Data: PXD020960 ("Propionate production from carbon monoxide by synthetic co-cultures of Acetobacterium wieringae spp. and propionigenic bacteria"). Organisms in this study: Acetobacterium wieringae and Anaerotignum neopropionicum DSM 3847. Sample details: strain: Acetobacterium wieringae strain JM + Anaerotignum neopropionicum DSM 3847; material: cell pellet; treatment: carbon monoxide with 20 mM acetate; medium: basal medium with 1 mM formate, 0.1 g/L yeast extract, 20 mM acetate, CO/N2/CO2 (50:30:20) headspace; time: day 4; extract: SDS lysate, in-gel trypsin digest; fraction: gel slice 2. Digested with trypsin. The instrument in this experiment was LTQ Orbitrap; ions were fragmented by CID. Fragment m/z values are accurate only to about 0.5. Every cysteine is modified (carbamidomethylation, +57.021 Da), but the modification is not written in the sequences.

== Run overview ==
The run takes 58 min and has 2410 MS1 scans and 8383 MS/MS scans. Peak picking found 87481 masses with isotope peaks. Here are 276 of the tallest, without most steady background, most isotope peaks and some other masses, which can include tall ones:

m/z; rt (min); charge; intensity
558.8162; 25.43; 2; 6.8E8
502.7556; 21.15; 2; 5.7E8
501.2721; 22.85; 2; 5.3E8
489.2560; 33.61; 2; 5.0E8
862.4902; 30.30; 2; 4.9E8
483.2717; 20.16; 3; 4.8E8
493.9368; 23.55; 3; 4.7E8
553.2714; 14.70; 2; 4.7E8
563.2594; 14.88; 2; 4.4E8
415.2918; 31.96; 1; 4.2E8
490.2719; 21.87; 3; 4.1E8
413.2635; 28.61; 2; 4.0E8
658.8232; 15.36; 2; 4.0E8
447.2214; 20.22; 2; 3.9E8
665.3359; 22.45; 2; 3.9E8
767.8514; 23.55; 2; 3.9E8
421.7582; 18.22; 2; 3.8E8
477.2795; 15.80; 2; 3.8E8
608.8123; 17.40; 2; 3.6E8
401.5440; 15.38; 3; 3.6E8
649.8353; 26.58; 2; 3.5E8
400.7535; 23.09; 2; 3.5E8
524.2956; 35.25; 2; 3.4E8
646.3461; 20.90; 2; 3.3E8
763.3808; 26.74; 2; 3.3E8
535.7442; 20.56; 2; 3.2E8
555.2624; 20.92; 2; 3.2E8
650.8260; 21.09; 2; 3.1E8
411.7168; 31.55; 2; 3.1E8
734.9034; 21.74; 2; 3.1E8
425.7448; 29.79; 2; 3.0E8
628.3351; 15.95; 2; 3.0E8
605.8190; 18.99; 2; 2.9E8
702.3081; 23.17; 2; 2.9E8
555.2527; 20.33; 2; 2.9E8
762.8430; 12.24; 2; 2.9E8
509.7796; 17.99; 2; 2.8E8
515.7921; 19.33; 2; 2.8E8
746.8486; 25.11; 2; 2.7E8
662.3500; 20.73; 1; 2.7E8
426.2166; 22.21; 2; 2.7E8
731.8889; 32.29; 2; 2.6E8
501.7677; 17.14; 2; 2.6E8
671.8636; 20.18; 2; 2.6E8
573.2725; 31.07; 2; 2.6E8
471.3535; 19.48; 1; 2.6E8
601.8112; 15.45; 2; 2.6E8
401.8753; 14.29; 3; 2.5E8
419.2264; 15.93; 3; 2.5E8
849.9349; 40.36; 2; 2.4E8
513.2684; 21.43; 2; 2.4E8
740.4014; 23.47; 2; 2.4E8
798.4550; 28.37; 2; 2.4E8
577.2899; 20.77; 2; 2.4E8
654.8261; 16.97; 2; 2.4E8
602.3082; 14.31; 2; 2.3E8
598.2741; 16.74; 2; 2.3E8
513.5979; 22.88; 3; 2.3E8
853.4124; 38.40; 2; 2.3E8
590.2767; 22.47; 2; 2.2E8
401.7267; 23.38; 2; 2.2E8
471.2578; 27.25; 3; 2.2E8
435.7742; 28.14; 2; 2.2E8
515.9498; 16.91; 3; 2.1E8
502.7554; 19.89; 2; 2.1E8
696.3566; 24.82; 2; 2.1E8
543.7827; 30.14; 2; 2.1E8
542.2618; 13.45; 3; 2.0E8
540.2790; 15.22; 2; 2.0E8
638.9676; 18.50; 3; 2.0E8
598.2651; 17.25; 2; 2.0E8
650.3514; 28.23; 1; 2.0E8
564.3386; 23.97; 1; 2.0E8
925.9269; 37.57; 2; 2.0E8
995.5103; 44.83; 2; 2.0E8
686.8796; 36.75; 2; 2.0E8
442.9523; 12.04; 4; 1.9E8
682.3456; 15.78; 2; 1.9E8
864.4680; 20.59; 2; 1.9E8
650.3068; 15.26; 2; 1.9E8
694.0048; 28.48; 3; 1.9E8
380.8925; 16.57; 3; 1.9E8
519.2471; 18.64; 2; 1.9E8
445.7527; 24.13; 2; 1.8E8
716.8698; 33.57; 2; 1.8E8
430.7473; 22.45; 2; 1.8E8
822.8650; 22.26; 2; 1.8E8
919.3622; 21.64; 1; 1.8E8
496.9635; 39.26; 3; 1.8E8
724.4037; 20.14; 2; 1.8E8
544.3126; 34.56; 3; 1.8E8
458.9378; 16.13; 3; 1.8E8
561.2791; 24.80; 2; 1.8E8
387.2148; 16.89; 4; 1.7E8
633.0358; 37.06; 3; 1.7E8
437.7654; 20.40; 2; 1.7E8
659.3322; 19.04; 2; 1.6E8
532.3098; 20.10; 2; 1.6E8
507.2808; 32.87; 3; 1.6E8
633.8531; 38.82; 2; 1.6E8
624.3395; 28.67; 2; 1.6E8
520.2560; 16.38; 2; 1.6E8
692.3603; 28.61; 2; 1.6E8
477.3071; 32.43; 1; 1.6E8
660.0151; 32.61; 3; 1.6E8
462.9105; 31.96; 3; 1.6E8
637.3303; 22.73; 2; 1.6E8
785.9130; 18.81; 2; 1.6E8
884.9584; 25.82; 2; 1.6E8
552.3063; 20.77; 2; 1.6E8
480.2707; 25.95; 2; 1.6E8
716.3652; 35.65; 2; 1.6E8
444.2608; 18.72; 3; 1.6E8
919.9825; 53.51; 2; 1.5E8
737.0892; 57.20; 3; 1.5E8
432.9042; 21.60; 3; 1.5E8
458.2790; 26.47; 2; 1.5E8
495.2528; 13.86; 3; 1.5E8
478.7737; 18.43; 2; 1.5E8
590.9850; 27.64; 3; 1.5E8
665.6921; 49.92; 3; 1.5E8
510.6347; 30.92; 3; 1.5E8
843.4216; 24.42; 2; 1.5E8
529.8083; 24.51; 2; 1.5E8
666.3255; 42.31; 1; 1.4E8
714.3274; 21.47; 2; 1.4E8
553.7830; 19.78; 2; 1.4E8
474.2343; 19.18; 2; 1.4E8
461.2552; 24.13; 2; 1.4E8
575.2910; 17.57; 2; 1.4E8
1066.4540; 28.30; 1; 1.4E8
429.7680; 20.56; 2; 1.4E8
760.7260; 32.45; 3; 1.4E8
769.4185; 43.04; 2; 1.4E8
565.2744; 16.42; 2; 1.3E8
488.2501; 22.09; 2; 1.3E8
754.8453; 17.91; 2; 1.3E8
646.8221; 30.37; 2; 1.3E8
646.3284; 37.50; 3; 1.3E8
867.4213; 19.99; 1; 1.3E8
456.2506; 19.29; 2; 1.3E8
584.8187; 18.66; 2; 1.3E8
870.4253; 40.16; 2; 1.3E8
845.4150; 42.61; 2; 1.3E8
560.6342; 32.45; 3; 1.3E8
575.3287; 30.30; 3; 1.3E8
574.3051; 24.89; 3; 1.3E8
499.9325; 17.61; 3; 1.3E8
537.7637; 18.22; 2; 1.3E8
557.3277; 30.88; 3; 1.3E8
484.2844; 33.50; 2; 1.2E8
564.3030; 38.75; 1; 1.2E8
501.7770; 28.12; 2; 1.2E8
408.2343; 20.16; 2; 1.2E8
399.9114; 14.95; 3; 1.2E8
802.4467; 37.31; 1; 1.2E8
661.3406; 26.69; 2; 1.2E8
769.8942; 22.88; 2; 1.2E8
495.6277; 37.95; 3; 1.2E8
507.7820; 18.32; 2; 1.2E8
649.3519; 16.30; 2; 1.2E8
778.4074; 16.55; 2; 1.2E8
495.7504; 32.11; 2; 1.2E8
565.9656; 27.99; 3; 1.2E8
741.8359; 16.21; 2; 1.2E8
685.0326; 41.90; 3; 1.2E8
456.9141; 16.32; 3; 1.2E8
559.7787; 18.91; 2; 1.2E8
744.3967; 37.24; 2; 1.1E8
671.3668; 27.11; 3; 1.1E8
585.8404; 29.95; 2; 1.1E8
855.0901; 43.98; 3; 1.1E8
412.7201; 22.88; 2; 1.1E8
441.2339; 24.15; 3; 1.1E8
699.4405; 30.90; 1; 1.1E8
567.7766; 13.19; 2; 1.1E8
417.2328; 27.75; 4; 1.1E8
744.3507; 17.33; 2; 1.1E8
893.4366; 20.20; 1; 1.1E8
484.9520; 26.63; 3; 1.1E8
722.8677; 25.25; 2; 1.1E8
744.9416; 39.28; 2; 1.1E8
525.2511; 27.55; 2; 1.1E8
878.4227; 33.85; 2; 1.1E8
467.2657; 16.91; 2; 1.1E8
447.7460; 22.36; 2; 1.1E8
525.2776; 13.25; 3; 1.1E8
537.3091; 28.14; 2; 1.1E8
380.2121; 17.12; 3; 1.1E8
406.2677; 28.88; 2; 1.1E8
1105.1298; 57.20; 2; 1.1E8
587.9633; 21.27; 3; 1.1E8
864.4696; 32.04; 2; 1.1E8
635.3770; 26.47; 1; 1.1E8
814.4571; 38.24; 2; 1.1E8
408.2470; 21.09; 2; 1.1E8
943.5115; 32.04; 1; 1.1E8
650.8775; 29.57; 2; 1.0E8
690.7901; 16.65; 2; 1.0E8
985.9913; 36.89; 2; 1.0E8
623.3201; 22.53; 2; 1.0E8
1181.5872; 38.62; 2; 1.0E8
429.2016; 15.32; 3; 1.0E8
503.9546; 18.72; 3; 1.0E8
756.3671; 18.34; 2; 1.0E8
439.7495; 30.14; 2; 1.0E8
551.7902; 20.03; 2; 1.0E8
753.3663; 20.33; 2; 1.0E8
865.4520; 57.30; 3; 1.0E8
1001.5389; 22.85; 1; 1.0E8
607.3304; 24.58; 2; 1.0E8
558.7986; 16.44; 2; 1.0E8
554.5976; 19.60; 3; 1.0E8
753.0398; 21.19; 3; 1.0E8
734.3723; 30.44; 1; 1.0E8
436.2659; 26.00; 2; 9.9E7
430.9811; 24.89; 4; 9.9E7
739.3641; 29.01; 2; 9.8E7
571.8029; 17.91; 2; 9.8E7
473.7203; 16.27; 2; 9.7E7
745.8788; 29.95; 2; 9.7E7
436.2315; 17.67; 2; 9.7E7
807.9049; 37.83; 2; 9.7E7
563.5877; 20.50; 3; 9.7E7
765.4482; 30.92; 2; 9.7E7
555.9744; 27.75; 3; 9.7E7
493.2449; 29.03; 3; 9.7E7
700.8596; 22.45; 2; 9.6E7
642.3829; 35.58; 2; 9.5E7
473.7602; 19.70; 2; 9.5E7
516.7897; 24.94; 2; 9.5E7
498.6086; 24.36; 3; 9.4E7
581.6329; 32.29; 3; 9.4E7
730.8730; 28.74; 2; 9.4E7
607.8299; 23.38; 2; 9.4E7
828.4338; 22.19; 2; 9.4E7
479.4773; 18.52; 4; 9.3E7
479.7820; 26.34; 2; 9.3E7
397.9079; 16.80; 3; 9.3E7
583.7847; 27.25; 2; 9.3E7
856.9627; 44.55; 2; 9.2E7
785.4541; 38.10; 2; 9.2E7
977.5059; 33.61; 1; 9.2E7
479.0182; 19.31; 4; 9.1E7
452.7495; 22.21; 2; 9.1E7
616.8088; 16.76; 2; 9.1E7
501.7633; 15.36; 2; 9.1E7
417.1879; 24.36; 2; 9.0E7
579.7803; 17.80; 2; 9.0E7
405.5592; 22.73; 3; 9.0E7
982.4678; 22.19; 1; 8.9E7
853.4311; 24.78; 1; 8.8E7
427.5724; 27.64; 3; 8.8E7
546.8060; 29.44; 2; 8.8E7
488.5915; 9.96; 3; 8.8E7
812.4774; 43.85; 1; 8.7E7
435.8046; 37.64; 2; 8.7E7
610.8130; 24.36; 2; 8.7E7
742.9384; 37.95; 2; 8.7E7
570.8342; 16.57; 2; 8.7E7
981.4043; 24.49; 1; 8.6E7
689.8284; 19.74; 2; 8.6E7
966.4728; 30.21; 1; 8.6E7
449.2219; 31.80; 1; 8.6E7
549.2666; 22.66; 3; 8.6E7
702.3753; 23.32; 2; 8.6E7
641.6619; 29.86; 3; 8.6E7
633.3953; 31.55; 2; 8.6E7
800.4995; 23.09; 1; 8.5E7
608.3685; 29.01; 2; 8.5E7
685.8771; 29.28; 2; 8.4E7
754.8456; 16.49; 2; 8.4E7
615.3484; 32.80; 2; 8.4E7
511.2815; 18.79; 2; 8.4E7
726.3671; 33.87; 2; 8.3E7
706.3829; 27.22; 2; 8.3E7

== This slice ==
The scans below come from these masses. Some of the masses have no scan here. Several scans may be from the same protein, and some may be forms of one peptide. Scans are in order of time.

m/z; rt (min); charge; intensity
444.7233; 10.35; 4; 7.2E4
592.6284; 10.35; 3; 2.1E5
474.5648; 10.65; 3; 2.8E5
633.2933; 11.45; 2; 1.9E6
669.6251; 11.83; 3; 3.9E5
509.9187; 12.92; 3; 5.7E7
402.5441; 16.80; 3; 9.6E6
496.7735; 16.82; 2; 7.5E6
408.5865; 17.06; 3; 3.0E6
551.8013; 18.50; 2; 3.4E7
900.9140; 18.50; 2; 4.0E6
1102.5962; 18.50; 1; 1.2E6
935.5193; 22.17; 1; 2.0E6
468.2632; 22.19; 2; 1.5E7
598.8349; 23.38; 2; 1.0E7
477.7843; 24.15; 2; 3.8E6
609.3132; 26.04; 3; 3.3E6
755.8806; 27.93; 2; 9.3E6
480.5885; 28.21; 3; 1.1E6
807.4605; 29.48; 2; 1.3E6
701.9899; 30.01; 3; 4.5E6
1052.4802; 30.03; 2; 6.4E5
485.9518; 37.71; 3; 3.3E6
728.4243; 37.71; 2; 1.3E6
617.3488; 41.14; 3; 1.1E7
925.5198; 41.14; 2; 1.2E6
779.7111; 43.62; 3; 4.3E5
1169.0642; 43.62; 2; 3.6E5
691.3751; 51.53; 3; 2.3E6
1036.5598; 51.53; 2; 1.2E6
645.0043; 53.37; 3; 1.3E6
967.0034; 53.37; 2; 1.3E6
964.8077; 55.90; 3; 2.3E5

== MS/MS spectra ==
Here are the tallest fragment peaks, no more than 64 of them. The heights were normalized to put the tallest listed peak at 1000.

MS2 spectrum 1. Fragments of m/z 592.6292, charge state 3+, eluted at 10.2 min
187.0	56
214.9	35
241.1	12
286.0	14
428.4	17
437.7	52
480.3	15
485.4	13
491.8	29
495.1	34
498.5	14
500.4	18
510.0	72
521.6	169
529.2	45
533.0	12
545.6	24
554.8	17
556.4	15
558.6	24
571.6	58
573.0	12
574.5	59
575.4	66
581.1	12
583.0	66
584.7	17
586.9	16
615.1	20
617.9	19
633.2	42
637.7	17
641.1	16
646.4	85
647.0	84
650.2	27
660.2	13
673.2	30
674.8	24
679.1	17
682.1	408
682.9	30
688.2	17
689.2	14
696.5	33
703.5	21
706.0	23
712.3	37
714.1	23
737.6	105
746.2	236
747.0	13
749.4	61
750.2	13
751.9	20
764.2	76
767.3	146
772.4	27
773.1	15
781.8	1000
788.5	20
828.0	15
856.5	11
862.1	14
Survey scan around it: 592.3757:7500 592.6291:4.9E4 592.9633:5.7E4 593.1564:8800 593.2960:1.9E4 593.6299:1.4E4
First choice: DVAQAM[Oxidation]GVDTSRREPK (high)
Peaks accounted for: y4 (529.2), y11++ (646.4), y12++ (682.1), y13++ (746.2), y14++ (781.8), y14+++ (521.6), b14++ (767.3)

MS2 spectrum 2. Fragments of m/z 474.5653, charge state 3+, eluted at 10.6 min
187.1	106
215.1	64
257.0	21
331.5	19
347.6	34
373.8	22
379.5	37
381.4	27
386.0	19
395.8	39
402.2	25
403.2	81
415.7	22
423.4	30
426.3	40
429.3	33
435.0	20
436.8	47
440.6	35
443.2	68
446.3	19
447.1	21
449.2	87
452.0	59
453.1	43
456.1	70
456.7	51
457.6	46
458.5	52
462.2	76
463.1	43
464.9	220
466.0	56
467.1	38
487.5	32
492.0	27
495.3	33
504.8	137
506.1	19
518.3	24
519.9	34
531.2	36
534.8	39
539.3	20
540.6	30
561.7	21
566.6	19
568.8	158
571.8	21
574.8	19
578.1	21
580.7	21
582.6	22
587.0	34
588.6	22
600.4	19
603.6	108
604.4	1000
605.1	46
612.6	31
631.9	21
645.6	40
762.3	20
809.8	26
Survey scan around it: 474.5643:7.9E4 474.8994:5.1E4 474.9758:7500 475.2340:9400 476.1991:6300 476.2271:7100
Compared with scan 1, this peptide measures about 354.19 Da lighter. Shifted by that mass, divided by the ion's charge: that scan's y12++ to 504.8 (y9++ here), y13++ to 568.8 (y10++ here), y14++ to 604.4 (y11++ here), y14+++ to 403.2 (y11+++ here).
First choice: DVAQAM[Oxidation]GVDTSRR (medium)
Peaks accounted for: y9++ (504.8), y10++ (568.8), y11++ (604.4), y11+++ (403.2), b2 (215.1), a2 (187.1)

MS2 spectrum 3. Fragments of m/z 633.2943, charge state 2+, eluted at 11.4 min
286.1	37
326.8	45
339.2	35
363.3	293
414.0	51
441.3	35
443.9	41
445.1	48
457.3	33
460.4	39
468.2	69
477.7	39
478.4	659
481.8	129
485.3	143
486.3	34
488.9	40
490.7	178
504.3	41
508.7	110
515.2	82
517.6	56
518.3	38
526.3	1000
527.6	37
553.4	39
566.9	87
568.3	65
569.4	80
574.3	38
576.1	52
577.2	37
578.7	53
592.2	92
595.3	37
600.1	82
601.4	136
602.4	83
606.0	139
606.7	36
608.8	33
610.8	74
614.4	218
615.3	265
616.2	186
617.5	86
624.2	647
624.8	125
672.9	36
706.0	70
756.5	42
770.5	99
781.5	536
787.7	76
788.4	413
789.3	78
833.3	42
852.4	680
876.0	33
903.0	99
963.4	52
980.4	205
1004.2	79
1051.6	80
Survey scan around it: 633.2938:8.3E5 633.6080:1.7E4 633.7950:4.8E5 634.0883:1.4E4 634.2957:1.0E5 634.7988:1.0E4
First choice: DVAQAM[Oxidation]GVDTSR (high)
Peaks accounted for: y3 (363.3), y4 (478.4), y7 (781.5), y8 (852.4), y9 (980.4), y9++ (490.7), y10 (1051.6), y10++ (526.3), b3 (286.1), b5 (485.3), b8 (788.4), y9-NH3 (963.4), y9-H2O++ (481.8), y11-H2O++ (566.9), b5-NH3 (468.2), b6-NH3 (615.3), b8-H2O (770.5), a5 (457.3), parent-H2O++ (624.2), b5 13C (486.3), b8 13C (789.3)

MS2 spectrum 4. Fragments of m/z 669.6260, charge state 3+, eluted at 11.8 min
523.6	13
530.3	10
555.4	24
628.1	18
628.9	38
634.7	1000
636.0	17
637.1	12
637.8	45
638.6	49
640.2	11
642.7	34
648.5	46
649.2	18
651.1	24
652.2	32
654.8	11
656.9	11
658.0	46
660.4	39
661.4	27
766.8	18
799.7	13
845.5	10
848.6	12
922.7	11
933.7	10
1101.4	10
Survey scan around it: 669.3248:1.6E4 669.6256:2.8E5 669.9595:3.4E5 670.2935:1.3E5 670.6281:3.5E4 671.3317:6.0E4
First choice: no reliable match

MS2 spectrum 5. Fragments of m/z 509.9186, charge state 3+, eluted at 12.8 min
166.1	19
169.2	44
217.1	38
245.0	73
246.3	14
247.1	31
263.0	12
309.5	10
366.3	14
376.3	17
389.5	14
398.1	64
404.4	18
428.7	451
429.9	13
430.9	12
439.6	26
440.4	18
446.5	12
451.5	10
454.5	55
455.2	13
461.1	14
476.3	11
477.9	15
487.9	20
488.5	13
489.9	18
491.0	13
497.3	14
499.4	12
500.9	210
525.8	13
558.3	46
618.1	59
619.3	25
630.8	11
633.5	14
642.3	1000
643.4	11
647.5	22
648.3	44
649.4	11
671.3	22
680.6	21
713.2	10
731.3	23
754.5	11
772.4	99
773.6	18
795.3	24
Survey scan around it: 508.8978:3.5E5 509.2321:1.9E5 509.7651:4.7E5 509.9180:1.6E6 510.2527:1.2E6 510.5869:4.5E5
First choice: IQKYM[Oxidation]AQCGVASR (medium)
Peaks accounted for: nothing assigned

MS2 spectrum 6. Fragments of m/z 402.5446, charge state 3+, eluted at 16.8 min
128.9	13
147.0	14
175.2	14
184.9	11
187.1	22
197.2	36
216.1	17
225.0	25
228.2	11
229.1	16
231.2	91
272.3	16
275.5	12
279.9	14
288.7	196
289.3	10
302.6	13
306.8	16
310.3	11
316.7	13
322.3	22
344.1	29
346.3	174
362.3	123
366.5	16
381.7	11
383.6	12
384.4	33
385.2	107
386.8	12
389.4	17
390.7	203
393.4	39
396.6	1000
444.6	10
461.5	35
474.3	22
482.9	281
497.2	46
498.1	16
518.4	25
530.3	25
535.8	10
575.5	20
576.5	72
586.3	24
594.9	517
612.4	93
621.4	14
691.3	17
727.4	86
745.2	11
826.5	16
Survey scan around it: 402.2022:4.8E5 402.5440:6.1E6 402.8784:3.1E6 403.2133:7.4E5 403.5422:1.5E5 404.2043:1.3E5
First choice: QICLDDVSKK (high)
Peaks accounted for: y3 (362.3), y4 (461.5), y5 (576.5), y5++ (288.7), y6++ (346.3), y8++ (482.9), y8+++ (322.3), b3-H2O (384.4), b3-NH3 (385.2), b4-H2O (497.2), b5-H2O (612.4), b6-H2O (727.4), y4++ or y6+++ (231.2), parent-H2O+++ (396.6), b4-H2O 13C (498.1)

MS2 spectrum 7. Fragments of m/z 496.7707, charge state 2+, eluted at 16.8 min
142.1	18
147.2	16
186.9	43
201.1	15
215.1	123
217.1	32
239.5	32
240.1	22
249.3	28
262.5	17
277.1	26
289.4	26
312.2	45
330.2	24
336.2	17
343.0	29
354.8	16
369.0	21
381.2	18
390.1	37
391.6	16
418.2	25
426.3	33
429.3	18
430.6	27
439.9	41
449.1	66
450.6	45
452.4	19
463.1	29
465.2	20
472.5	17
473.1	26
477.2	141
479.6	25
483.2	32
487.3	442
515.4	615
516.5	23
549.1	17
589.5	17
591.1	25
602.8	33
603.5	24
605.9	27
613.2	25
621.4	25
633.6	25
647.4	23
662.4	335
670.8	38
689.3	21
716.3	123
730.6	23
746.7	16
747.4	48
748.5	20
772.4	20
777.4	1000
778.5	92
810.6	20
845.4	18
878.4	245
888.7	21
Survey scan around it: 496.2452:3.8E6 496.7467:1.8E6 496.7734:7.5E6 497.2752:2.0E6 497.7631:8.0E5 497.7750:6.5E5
First choice: unassigned

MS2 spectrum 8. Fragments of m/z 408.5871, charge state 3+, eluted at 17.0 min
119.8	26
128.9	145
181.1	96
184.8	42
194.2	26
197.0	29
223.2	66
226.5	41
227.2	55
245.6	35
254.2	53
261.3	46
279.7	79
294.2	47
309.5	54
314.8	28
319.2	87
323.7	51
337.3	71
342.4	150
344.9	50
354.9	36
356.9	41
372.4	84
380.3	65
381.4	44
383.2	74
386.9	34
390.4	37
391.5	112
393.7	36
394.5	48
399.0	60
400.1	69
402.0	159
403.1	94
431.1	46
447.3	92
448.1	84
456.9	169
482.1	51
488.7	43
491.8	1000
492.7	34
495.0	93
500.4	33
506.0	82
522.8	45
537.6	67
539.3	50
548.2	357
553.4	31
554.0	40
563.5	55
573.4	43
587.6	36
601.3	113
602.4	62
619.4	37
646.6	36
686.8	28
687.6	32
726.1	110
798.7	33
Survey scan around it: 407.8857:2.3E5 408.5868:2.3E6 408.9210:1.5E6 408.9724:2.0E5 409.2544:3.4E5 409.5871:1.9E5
First choice: KLPSDGLIKPR (low)
Peaks accounted for: y6++ (342.4), y9++ (491.8), y10++ (548.2)

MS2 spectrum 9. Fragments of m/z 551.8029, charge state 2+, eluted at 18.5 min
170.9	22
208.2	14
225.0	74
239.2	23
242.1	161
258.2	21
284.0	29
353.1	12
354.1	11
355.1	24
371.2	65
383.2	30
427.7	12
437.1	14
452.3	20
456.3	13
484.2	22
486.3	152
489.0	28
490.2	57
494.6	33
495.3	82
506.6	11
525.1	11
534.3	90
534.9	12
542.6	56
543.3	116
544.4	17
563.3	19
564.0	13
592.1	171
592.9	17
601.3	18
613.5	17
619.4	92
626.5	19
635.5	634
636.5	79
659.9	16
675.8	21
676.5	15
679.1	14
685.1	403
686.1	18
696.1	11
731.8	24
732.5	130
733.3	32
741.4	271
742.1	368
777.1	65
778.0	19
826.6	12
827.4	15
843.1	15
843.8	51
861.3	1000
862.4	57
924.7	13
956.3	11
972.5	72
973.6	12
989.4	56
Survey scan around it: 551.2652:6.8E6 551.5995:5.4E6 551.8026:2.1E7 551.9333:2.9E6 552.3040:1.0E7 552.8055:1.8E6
First choice: IQEIETIEK (high)
Peaks accounted for: y4 (490.2), y5 (619.4), y6 (732.5), y7 (861.3), y8 (989.4), y8++ (495.3), b2 (242.1), b4 (484.2), y8-NH3 (972.5), y8-H2O++ (486.3), b2-NH3 (225.0), y7 13C (862.4), y8-NH3 13C (973.6)

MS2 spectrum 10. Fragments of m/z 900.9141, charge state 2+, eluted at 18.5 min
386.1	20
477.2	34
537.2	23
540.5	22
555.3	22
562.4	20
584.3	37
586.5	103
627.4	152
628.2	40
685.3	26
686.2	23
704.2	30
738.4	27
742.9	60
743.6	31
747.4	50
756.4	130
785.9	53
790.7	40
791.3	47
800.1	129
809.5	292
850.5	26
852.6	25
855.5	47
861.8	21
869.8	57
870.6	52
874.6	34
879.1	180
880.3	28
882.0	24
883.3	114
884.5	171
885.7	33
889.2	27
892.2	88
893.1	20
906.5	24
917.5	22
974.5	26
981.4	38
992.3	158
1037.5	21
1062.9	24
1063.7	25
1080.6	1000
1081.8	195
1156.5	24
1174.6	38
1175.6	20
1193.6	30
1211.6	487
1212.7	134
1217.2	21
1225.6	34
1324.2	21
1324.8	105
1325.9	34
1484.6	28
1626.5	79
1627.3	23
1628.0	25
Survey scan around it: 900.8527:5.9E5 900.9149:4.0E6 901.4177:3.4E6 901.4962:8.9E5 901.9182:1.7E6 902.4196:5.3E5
First choice: unassigned

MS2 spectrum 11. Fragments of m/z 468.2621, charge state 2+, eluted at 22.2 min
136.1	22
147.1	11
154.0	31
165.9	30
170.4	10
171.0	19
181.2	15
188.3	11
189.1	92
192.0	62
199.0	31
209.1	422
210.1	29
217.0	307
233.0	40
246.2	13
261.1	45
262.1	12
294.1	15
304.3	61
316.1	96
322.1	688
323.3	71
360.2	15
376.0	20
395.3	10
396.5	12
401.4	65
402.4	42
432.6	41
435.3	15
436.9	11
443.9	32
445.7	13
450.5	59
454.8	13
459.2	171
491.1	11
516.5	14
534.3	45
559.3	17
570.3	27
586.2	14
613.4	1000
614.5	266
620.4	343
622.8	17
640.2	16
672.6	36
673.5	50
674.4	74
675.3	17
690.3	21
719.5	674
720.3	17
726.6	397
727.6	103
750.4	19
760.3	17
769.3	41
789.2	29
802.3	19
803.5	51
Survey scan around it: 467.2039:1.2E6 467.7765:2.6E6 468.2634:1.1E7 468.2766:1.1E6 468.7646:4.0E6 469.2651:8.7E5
First choice: SEVFAGVVK (fairly high)
Peaks accounted for: y6 (620.4), y7 (719.5), b2 (217.0), b3 (316.1), b5 (534.3), b7 (690.3), b2-H2O (199.0), a2 (189.1), parent-H2O++ (459.2)

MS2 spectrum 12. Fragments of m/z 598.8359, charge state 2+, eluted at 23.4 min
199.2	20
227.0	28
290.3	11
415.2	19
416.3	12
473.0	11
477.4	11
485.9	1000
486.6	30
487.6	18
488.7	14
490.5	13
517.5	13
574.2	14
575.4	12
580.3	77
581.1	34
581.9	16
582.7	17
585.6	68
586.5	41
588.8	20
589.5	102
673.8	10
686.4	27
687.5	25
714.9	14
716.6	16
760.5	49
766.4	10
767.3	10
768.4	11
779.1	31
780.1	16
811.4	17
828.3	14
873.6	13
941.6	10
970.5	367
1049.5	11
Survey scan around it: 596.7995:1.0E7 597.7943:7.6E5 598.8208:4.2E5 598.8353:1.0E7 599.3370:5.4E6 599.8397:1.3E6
First choice: IIPINENLDR (fairly high)
Peaks accounted for: y6 (760.5), y8 (970.5), y8++ (485.9), b2 (227.0), a2 (199.2), parent-H2O++ (589.5)

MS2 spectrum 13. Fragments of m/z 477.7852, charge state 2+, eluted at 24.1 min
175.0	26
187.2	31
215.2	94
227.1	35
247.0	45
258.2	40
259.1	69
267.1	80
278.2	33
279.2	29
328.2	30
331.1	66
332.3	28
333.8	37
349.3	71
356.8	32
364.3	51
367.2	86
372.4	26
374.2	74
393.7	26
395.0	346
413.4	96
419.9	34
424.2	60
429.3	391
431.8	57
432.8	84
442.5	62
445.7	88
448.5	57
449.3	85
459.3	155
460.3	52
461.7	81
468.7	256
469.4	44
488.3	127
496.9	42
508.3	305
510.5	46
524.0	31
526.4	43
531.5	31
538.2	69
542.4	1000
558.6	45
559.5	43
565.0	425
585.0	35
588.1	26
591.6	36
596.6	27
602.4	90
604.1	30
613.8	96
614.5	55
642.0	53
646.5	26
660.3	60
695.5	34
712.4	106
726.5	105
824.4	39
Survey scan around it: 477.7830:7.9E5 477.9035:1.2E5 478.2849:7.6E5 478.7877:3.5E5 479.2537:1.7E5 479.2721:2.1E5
First choice: ELGILPGGAK (medium)
Peaks accounted for: y5 (429.3), y6 (542.4), y8 (712.4), b5 (526.4), y3-NH3 (258.2), y8-NH3 (695.5), b5-H2O (508.3), a2 (215.2), b4 or y9++ (413.4), parent-H2O++ (468.7)

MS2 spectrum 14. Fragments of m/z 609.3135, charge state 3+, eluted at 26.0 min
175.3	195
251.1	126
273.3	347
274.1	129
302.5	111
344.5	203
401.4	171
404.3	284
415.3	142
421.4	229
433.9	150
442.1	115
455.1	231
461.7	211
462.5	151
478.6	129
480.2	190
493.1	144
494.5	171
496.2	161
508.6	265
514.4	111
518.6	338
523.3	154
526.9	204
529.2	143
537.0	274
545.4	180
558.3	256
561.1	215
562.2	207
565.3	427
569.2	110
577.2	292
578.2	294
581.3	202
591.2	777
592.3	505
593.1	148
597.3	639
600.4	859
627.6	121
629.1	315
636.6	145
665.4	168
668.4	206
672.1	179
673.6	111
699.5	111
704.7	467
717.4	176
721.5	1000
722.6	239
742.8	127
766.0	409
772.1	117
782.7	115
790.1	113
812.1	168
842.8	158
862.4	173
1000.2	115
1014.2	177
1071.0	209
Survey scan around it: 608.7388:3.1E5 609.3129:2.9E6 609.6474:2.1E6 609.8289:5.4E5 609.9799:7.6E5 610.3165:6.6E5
First choice: unidentified

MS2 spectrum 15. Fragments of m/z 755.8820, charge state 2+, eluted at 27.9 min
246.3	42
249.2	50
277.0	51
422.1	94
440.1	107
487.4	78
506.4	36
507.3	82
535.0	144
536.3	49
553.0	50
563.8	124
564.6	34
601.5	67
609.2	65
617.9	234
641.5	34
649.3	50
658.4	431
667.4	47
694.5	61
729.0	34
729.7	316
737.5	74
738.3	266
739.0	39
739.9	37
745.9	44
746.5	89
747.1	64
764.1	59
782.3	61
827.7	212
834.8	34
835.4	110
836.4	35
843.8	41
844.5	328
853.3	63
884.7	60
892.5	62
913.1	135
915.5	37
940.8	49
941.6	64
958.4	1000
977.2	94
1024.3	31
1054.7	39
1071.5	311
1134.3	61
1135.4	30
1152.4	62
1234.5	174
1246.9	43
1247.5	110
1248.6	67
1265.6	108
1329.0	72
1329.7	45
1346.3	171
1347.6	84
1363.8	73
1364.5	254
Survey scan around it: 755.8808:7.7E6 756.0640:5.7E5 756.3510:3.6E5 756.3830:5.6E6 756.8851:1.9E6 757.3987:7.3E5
First choice: EFYINDAGNQIVK (high)
Peaks accounted for: y2 (246.3), y4 (487.4), y5 (601.5), y6 (658.4), y7 (729.7), y8 (844.5), y9 (958.4), y10 (1071.5), y11 (1234.5), y11++ (617.9), b2 (277.0), b3 (440.1), b4 (553.0), b5 (667.4), b6 (782.3), b7 (853.3), b9 (1024.3), b10 (1152.4), b11 (1265.6), b12 (1364.5), y10-NH3 (1054.7), y12-H2O (1363.8), b3-H2O (422.1), b5-H2O (649.3), b7-H2O (835.4), b8-H2O (892.5), b10-H2O (1134.3), b11-H2O (1247.5), b12-NH3 (1347.6), a2 (249.2)

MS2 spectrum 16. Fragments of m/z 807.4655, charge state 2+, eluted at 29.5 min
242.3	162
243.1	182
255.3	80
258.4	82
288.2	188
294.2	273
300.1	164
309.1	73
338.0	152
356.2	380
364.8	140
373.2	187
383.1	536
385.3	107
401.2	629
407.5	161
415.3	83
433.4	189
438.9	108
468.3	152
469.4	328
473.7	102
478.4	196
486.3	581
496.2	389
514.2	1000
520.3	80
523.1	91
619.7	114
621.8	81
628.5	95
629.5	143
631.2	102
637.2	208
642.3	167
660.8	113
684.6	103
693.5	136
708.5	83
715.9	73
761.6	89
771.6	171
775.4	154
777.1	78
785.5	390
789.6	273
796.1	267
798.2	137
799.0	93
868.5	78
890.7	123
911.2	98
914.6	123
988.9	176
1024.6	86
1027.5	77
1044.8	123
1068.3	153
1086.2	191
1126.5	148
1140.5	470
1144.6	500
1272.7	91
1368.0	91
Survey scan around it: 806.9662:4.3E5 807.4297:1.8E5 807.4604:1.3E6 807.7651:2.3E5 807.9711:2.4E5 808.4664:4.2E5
First choice: LNLKTEENVVNLVK selected as M+1 (high)
Peaks accounted for: y7 (785.5), y8 (914.6), y10 (1144.6), y11 (1272.7), y11++ (637.2), y12++ (693.5), b4 (469.4), b10 (1140.5), b9-NH3 (1024.6), b12++ or y12-H2O++ (684.6), parent-H2O++ (798.2)

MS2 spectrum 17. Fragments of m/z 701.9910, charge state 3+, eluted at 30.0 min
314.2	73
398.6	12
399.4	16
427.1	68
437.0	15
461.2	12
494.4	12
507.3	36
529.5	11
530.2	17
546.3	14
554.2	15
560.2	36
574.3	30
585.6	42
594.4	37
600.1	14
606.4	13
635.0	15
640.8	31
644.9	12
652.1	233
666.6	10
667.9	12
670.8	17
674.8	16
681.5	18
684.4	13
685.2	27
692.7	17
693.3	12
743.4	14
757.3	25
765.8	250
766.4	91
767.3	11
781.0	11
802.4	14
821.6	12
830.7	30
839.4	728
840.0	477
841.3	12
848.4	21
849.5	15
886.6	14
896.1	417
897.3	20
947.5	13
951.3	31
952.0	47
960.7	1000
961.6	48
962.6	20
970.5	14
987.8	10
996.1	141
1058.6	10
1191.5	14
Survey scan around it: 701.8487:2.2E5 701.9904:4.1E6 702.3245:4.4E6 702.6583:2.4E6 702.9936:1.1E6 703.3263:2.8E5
First choice: LAEIFEVDEADEHVCAEK (high)
Peaks accounted for: y4 (507.3), y10++ (594.4), y11++ (652.1), y13++ (765.8), y14++ (839.4), y14+++ (560.2), y15++ (896.1), y16++ (960.7), y16+++ (640.8), y17++ (996.1), b3 (314.2), b4 (427.1), b5 (574.3), y16-H2O++ (951.3), b6-H2O (685.2)

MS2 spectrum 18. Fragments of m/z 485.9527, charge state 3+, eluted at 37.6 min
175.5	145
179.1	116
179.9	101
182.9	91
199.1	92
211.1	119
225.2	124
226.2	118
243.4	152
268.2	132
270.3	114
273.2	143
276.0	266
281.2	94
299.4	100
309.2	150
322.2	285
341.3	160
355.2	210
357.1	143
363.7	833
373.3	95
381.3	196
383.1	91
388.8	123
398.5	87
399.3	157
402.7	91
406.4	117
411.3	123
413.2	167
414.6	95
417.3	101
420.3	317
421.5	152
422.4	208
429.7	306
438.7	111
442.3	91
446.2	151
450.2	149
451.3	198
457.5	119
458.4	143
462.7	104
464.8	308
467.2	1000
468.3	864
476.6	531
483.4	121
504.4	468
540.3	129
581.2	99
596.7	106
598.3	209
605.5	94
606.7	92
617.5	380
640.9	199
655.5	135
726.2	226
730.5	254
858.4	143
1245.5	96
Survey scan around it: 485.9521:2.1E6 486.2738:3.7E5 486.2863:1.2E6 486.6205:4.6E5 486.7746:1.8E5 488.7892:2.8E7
First choice: NKELIQLLDLEK (high)
Peaks accounted for: y4 (504.4), y5 (617.5), y5++ (309.2), y6 (730.5), y7 (858.4), y7++ (429.7), b5 (598.3), b6++ (363.7), b7++ (420.3), b8++ (476.6), b11++ (655.5), b2-H2O (225.2), b4-H2O (467.2), b7-H2O++ (411.3), b4++ or b2 (243.4)

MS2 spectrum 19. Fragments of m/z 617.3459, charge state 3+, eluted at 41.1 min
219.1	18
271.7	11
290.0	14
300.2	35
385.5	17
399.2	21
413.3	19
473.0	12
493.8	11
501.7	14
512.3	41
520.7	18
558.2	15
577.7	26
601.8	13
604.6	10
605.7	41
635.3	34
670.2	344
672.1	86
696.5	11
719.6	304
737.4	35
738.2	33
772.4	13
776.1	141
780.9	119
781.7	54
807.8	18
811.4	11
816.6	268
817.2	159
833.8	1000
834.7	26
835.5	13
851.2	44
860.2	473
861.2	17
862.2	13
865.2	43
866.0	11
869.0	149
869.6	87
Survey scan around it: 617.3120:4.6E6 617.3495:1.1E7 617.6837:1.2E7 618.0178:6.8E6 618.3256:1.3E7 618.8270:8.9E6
First choice: IADLVLADLYKPDYIK (high)
Peaks accounted for: y5 (635.3), y9++ (577.7), y11++ (670.2), y12++ (719.6), y13++ (776.1), y14++ (833.8), y15++ (869.0), b3 (300.2), b5 (512.3), y15-H2O++ (860.2)

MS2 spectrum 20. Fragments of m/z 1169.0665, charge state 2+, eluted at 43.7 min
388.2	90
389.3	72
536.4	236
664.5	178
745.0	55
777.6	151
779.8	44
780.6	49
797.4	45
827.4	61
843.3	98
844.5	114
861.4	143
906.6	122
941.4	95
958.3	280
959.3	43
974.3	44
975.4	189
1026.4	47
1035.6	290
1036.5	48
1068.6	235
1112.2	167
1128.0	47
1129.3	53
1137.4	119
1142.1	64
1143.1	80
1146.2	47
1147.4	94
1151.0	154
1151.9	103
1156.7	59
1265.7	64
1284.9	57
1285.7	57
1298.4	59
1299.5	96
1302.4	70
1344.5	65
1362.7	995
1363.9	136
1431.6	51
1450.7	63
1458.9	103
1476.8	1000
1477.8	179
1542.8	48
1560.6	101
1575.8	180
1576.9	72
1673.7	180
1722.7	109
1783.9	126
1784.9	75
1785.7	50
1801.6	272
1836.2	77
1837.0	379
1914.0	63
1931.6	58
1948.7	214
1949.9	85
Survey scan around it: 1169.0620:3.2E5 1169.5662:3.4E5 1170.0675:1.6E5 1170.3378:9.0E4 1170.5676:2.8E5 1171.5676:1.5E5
First choice: NSWINM[Oxidation]VNPTEEELQFITR (high)
Peaks accounted for: y4 (536.4), y5 (664.5), y6 (777.6), y7 (906.6), y8 (1035.6), y10 (1265.7), y11 (1362.7), y12 (1476.8), y13 (1575.8), y14 (1722.7), y15 (1837.0), y17++ (1068.6), y18++ (1112.2), b3 (388.2), b7 (861.4), b8 (975.4), b11 (1302.4), b12 (1431.6), b13 (1560.6), b14 (1673.7), b15 (1801.6), b16 (1948.7), y11-H2O (1344.5), y12-H2O (1458.9), b7-H2O (843.3), b7-NH3 (844.5), b8-NH3 (958.3), b13-H2O (1542.8), b15-H2O (1783.9), b8-NH3 13C (959.3), y8 13C (1036.5), y11 13C (1363.9), y12 13C (1477.8), y13 13C (1576.9)

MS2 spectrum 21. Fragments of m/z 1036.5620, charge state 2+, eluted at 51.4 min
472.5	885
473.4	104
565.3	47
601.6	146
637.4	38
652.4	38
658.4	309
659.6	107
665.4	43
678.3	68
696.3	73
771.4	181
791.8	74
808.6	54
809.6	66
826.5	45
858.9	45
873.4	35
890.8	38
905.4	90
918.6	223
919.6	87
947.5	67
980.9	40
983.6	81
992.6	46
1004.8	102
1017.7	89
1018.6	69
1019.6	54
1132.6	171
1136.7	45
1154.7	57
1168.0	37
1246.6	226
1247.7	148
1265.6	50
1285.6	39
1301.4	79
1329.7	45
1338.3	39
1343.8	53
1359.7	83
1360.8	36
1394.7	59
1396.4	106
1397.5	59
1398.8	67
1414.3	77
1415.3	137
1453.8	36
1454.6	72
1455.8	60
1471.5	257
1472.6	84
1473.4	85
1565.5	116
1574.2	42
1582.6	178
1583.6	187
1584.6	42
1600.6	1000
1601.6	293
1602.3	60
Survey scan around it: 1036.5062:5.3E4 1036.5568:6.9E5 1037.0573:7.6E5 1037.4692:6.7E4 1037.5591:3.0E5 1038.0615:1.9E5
First choice: GLTLTNLLNDVM[Oxidation]LGEPSIR (high)
Peaks accounted for: y4 (472.5), y5 (601.6), y6 (658.4), y7 (771.4), y8 (918.6), y9 (1017.7), y10 (1132.6), y11 (1246.6), y12 (1359.7), b8 (826.5), b11 (1154.7), b15 (1600.6), b7-NH3 (696.3), b8-H2O (808.6), b8-NH3 (809.6), b11-H2O (1136.7), b14-H2O (1453.8), y4 13C (473.4), y6 13C (659.6), y8 13C (919.6), y9 13C (1018.6), y11 13C (1247.7), y12 13C (1360.8), b15 13C (1601.6)

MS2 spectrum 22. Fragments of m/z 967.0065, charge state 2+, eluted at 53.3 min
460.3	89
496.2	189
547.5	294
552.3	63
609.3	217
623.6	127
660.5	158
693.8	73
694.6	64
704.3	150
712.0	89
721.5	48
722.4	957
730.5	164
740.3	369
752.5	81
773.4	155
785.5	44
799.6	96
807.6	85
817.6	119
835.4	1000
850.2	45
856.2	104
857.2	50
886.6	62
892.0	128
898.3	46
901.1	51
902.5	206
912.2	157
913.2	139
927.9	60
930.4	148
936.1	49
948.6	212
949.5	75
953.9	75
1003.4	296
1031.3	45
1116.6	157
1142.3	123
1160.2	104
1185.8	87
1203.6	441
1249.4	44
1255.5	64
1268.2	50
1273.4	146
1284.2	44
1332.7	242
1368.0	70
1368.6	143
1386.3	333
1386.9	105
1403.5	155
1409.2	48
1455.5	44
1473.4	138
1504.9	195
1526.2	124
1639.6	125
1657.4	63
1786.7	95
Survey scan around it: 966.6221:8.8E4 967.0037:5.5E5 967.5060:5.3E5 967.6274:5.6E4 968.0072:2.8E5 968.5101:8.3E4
First choice: IADETAESLTEILSAIEK (high)
Peaks accounted for: y4 (460.3), y5 (547.5), y6 (660.5), y7 (773.4), y8 (902.5), y10 (1116.6), y11 (1203.6), y12 (1332.7), y13 (1403.5), y14 (1504.9), b7 (730.5), b9 (930.4), b10 (1031.3), b12 (1273.4), b17 (1786.7), b12-H2O (1255.5), b13-H2O (1368.6), b14-H2O (1455.5), y15++ or b8 (817.6), y9 or a10 (1003.4)

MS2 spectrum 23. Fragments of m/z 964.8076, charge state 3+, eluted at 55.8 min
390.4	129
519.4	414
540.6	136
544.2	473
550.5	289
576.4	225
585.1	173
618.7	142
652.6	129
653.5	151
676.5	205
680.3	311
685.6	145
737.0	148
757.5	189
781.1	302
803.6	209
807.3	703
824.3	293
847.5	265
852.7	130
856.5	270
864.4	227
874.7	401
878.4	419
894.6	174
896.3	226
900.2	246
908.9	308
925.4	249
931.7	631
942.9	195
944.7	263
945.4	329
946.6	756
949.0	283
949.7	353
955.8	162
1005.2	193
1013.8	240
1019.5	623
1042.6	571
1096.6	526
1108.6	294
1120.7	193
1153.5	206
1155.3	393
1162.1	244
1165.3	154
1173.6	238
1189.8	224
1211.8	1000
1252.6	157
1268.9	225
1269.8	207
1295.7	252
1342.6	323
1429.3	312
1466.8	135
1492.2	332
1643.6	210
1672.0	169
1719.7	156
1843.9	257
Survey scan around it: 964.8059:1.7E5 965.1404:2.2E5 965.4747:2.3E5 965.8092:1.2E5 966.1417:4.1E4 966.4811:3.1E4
First choice: TALNAITESLSSTMADINNAAGQVESGAR (high)
Peaks accounted for: y4 (390.4), y5 (519.4), y6 (618.7), y8 (803.6), y9 (874.7), y10 (945.4), y12 (1173.6), y15++ (737.0), y23++ (1155.3), y24++ (1211.8), b7 (685.6), y13-H2O (1268.9), b18-H2O++ (908.9), y13-H2O 13C (1269.8)

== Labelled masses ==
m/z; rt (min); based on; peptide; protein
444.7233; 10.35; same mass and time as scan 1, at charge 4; DVAQAM[Oxidation]GVDTSRREPK; Alcohol dehydrogenase 2 (A0A1F2PGG9)
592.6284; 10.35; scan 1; DVAQAM[Oxidation]GVDTSRREPK; Alcohol dehydrogenase 2 (A0A1F2PGG9)
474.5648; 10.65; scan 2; DVAQAM[Oxidation]GVDTSRR (uncertain); Alcohol dehydrogenase 2 (A0A1F2PGG9), if the peptide is right
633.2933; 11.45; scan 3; DVAQAM[Oxidation]GVDTSR; Alcohol dehydrogenase 2 (A0A1F2PGG9)
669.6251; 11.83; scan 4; unknown; -
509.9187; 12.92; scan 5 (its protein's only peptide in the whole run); IQKYM[Oxidation]AQCGVASR (uncertain); rluB, if the peptide is right (rests on one peptide)
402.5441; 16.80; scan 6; QICLDDVSKK; Carbon monoxide dehydrogenase (A0A1F2PE74)
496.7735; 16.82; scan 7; unknown; -
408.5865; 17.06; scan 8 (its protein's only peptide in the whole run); KLPSDGLIKPR (only a guess); Beta-lactamase family protein (A0A5D0WW45), if the peptide is right (rests on one peptide)
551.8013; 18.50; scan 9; IQEIETIEK; Magnesium transport protein CorA (A0A1F2PGE8)
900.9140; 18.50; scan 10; unknown; -
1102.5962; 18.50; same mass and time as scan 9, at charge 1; IQEIETIEK; Magnesium transport protein CorA (A0A1F2PGE8)
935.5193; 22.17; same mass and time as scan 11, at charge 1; SEVFAGVVK; Carbon monoxide dehydrogenase (A0A1F2PE74)
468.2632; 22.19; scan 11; SEVFAGVVK; Carbon monoxide dehydrogenase (A0A1F2PE74)
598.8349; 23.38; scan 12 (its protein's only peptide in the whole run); IIPINENLDR; AbrB/MazE/SpoVT family DNA-binding domain-containing protein (A0A5D0WN64) (rests on one peptide)
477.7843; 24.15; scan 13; ELGILPGGAK (uncertain); Carbon monoxide dehydrogenase (A0A1F2PE74), if the peptide is right
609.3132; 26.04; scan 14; unknown; -
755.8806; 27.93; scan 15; EFYINDAGNQIVK; argS
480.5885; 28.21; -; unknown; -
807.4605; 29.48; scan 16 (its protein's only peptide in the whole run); LNLKTEENVVNLVK selected as M+1; AbrB/MazE/SpoVT family DNA-binding domain-containing protein (A0A5D0WN64) (rests on one peptide)
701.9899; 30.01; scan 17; LAEIFEVDEADEHVCAEK; Carbon monoxide dehydrogenase (A0A1F2PE74)
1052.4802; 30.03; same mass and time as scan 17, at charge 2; LAEIFEVDEADEHVCAEK; Carbon monoxide dehydrogenase (A0A1F2PE74)
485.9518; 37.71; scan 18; NKELIQLLDLEK; Magnesium transport protein CorA (A0A1F2PGE8)
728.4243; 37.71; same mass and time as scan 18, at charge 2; NKELIQLLDLEK; Magnesium transport protein CorA (A0A1F2PGE8)
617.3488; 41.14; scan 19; IADLVLADLYKPDYIK; Carbon monoxide dehydrogenase (A0A1F2PE74)
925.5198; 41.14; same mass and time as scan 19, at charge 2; IADLVLADLYKPDYIK; Carbon monoxide dehydrogenase (A0A1F2PE74)
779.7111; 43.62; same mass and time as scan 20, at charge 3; NSWINM[Oxidation]VNPTEEELQFITR; Magnesium transport protein CorA (A0A1F2PGE8)
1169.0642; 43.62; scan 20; NSWINM[Oxidation]VNPTEEELQFITR; Magnesium transport protein CorA (A0A1F2PGE8)
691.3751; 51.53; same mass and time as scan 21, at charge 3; GLTLTNLLNDVM[Oxidation]LGEPSIR; Carbon monoxide dehydrogenase (A0A1F2PE74)
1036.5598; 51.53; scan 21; GLTLTNLLNDVM[Oxidation]LGEPSIR; Carbon monoxide dehydrogenase (A0A1F2PE74)
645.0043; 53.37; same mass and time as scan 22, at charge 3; IADETAESLTEILSAIEK; HAMP domain-containing protein (A0A5D0WIE9)
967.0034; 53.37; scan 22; IADETAESLTEILSAIEK; HAMP domain-containing protein (A0A5D0WIE9)
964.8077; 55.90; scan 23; TALNAITESLSSTMADINNAAGQVESGAR; HAMP domain-containing protein (A0A5D0WIE9)

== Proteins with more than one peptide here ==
- Scans 1 and 3: 2 peptides of Alcohol dehydrogenase 2 (adhB_2, A0A1F2PGG9). These scans cover residues 301-316 of its 382 residues. Scan 2 may belong here too.
- Scans 6, 11, 17, 19 and 21: 5 peptides of Carbon monoxide dehydrogenase (cooS1_1, A0A1F2PE74). These scans cover residues 121-154, 182-190, 217-235 and 352-361 of its 627 residues. Scan 13 may belong here too.
- Scans 9, 18 and 20: 3 peptides of Magnesium transport protein CorA (corA_2, A0A1F2PGE8). These scans cover residues 12-39 and 166-177 of its 309 residues.
- Scans 12 and 16: 2 peptides of AbrB/MazE/SpoVT family DNA-binding domain-containing protein (FXB42_07865, A0A5D0WN64). These scans cover residues 63-76 and 230-239 of its 332 residues.
- Scans 22 and 23: 2 peptides of HAMP domain-containing protein (FXB42_13780, A0A5D0WIE9). These scans cover residues 722-750 and 902-919 of its 1021 residues.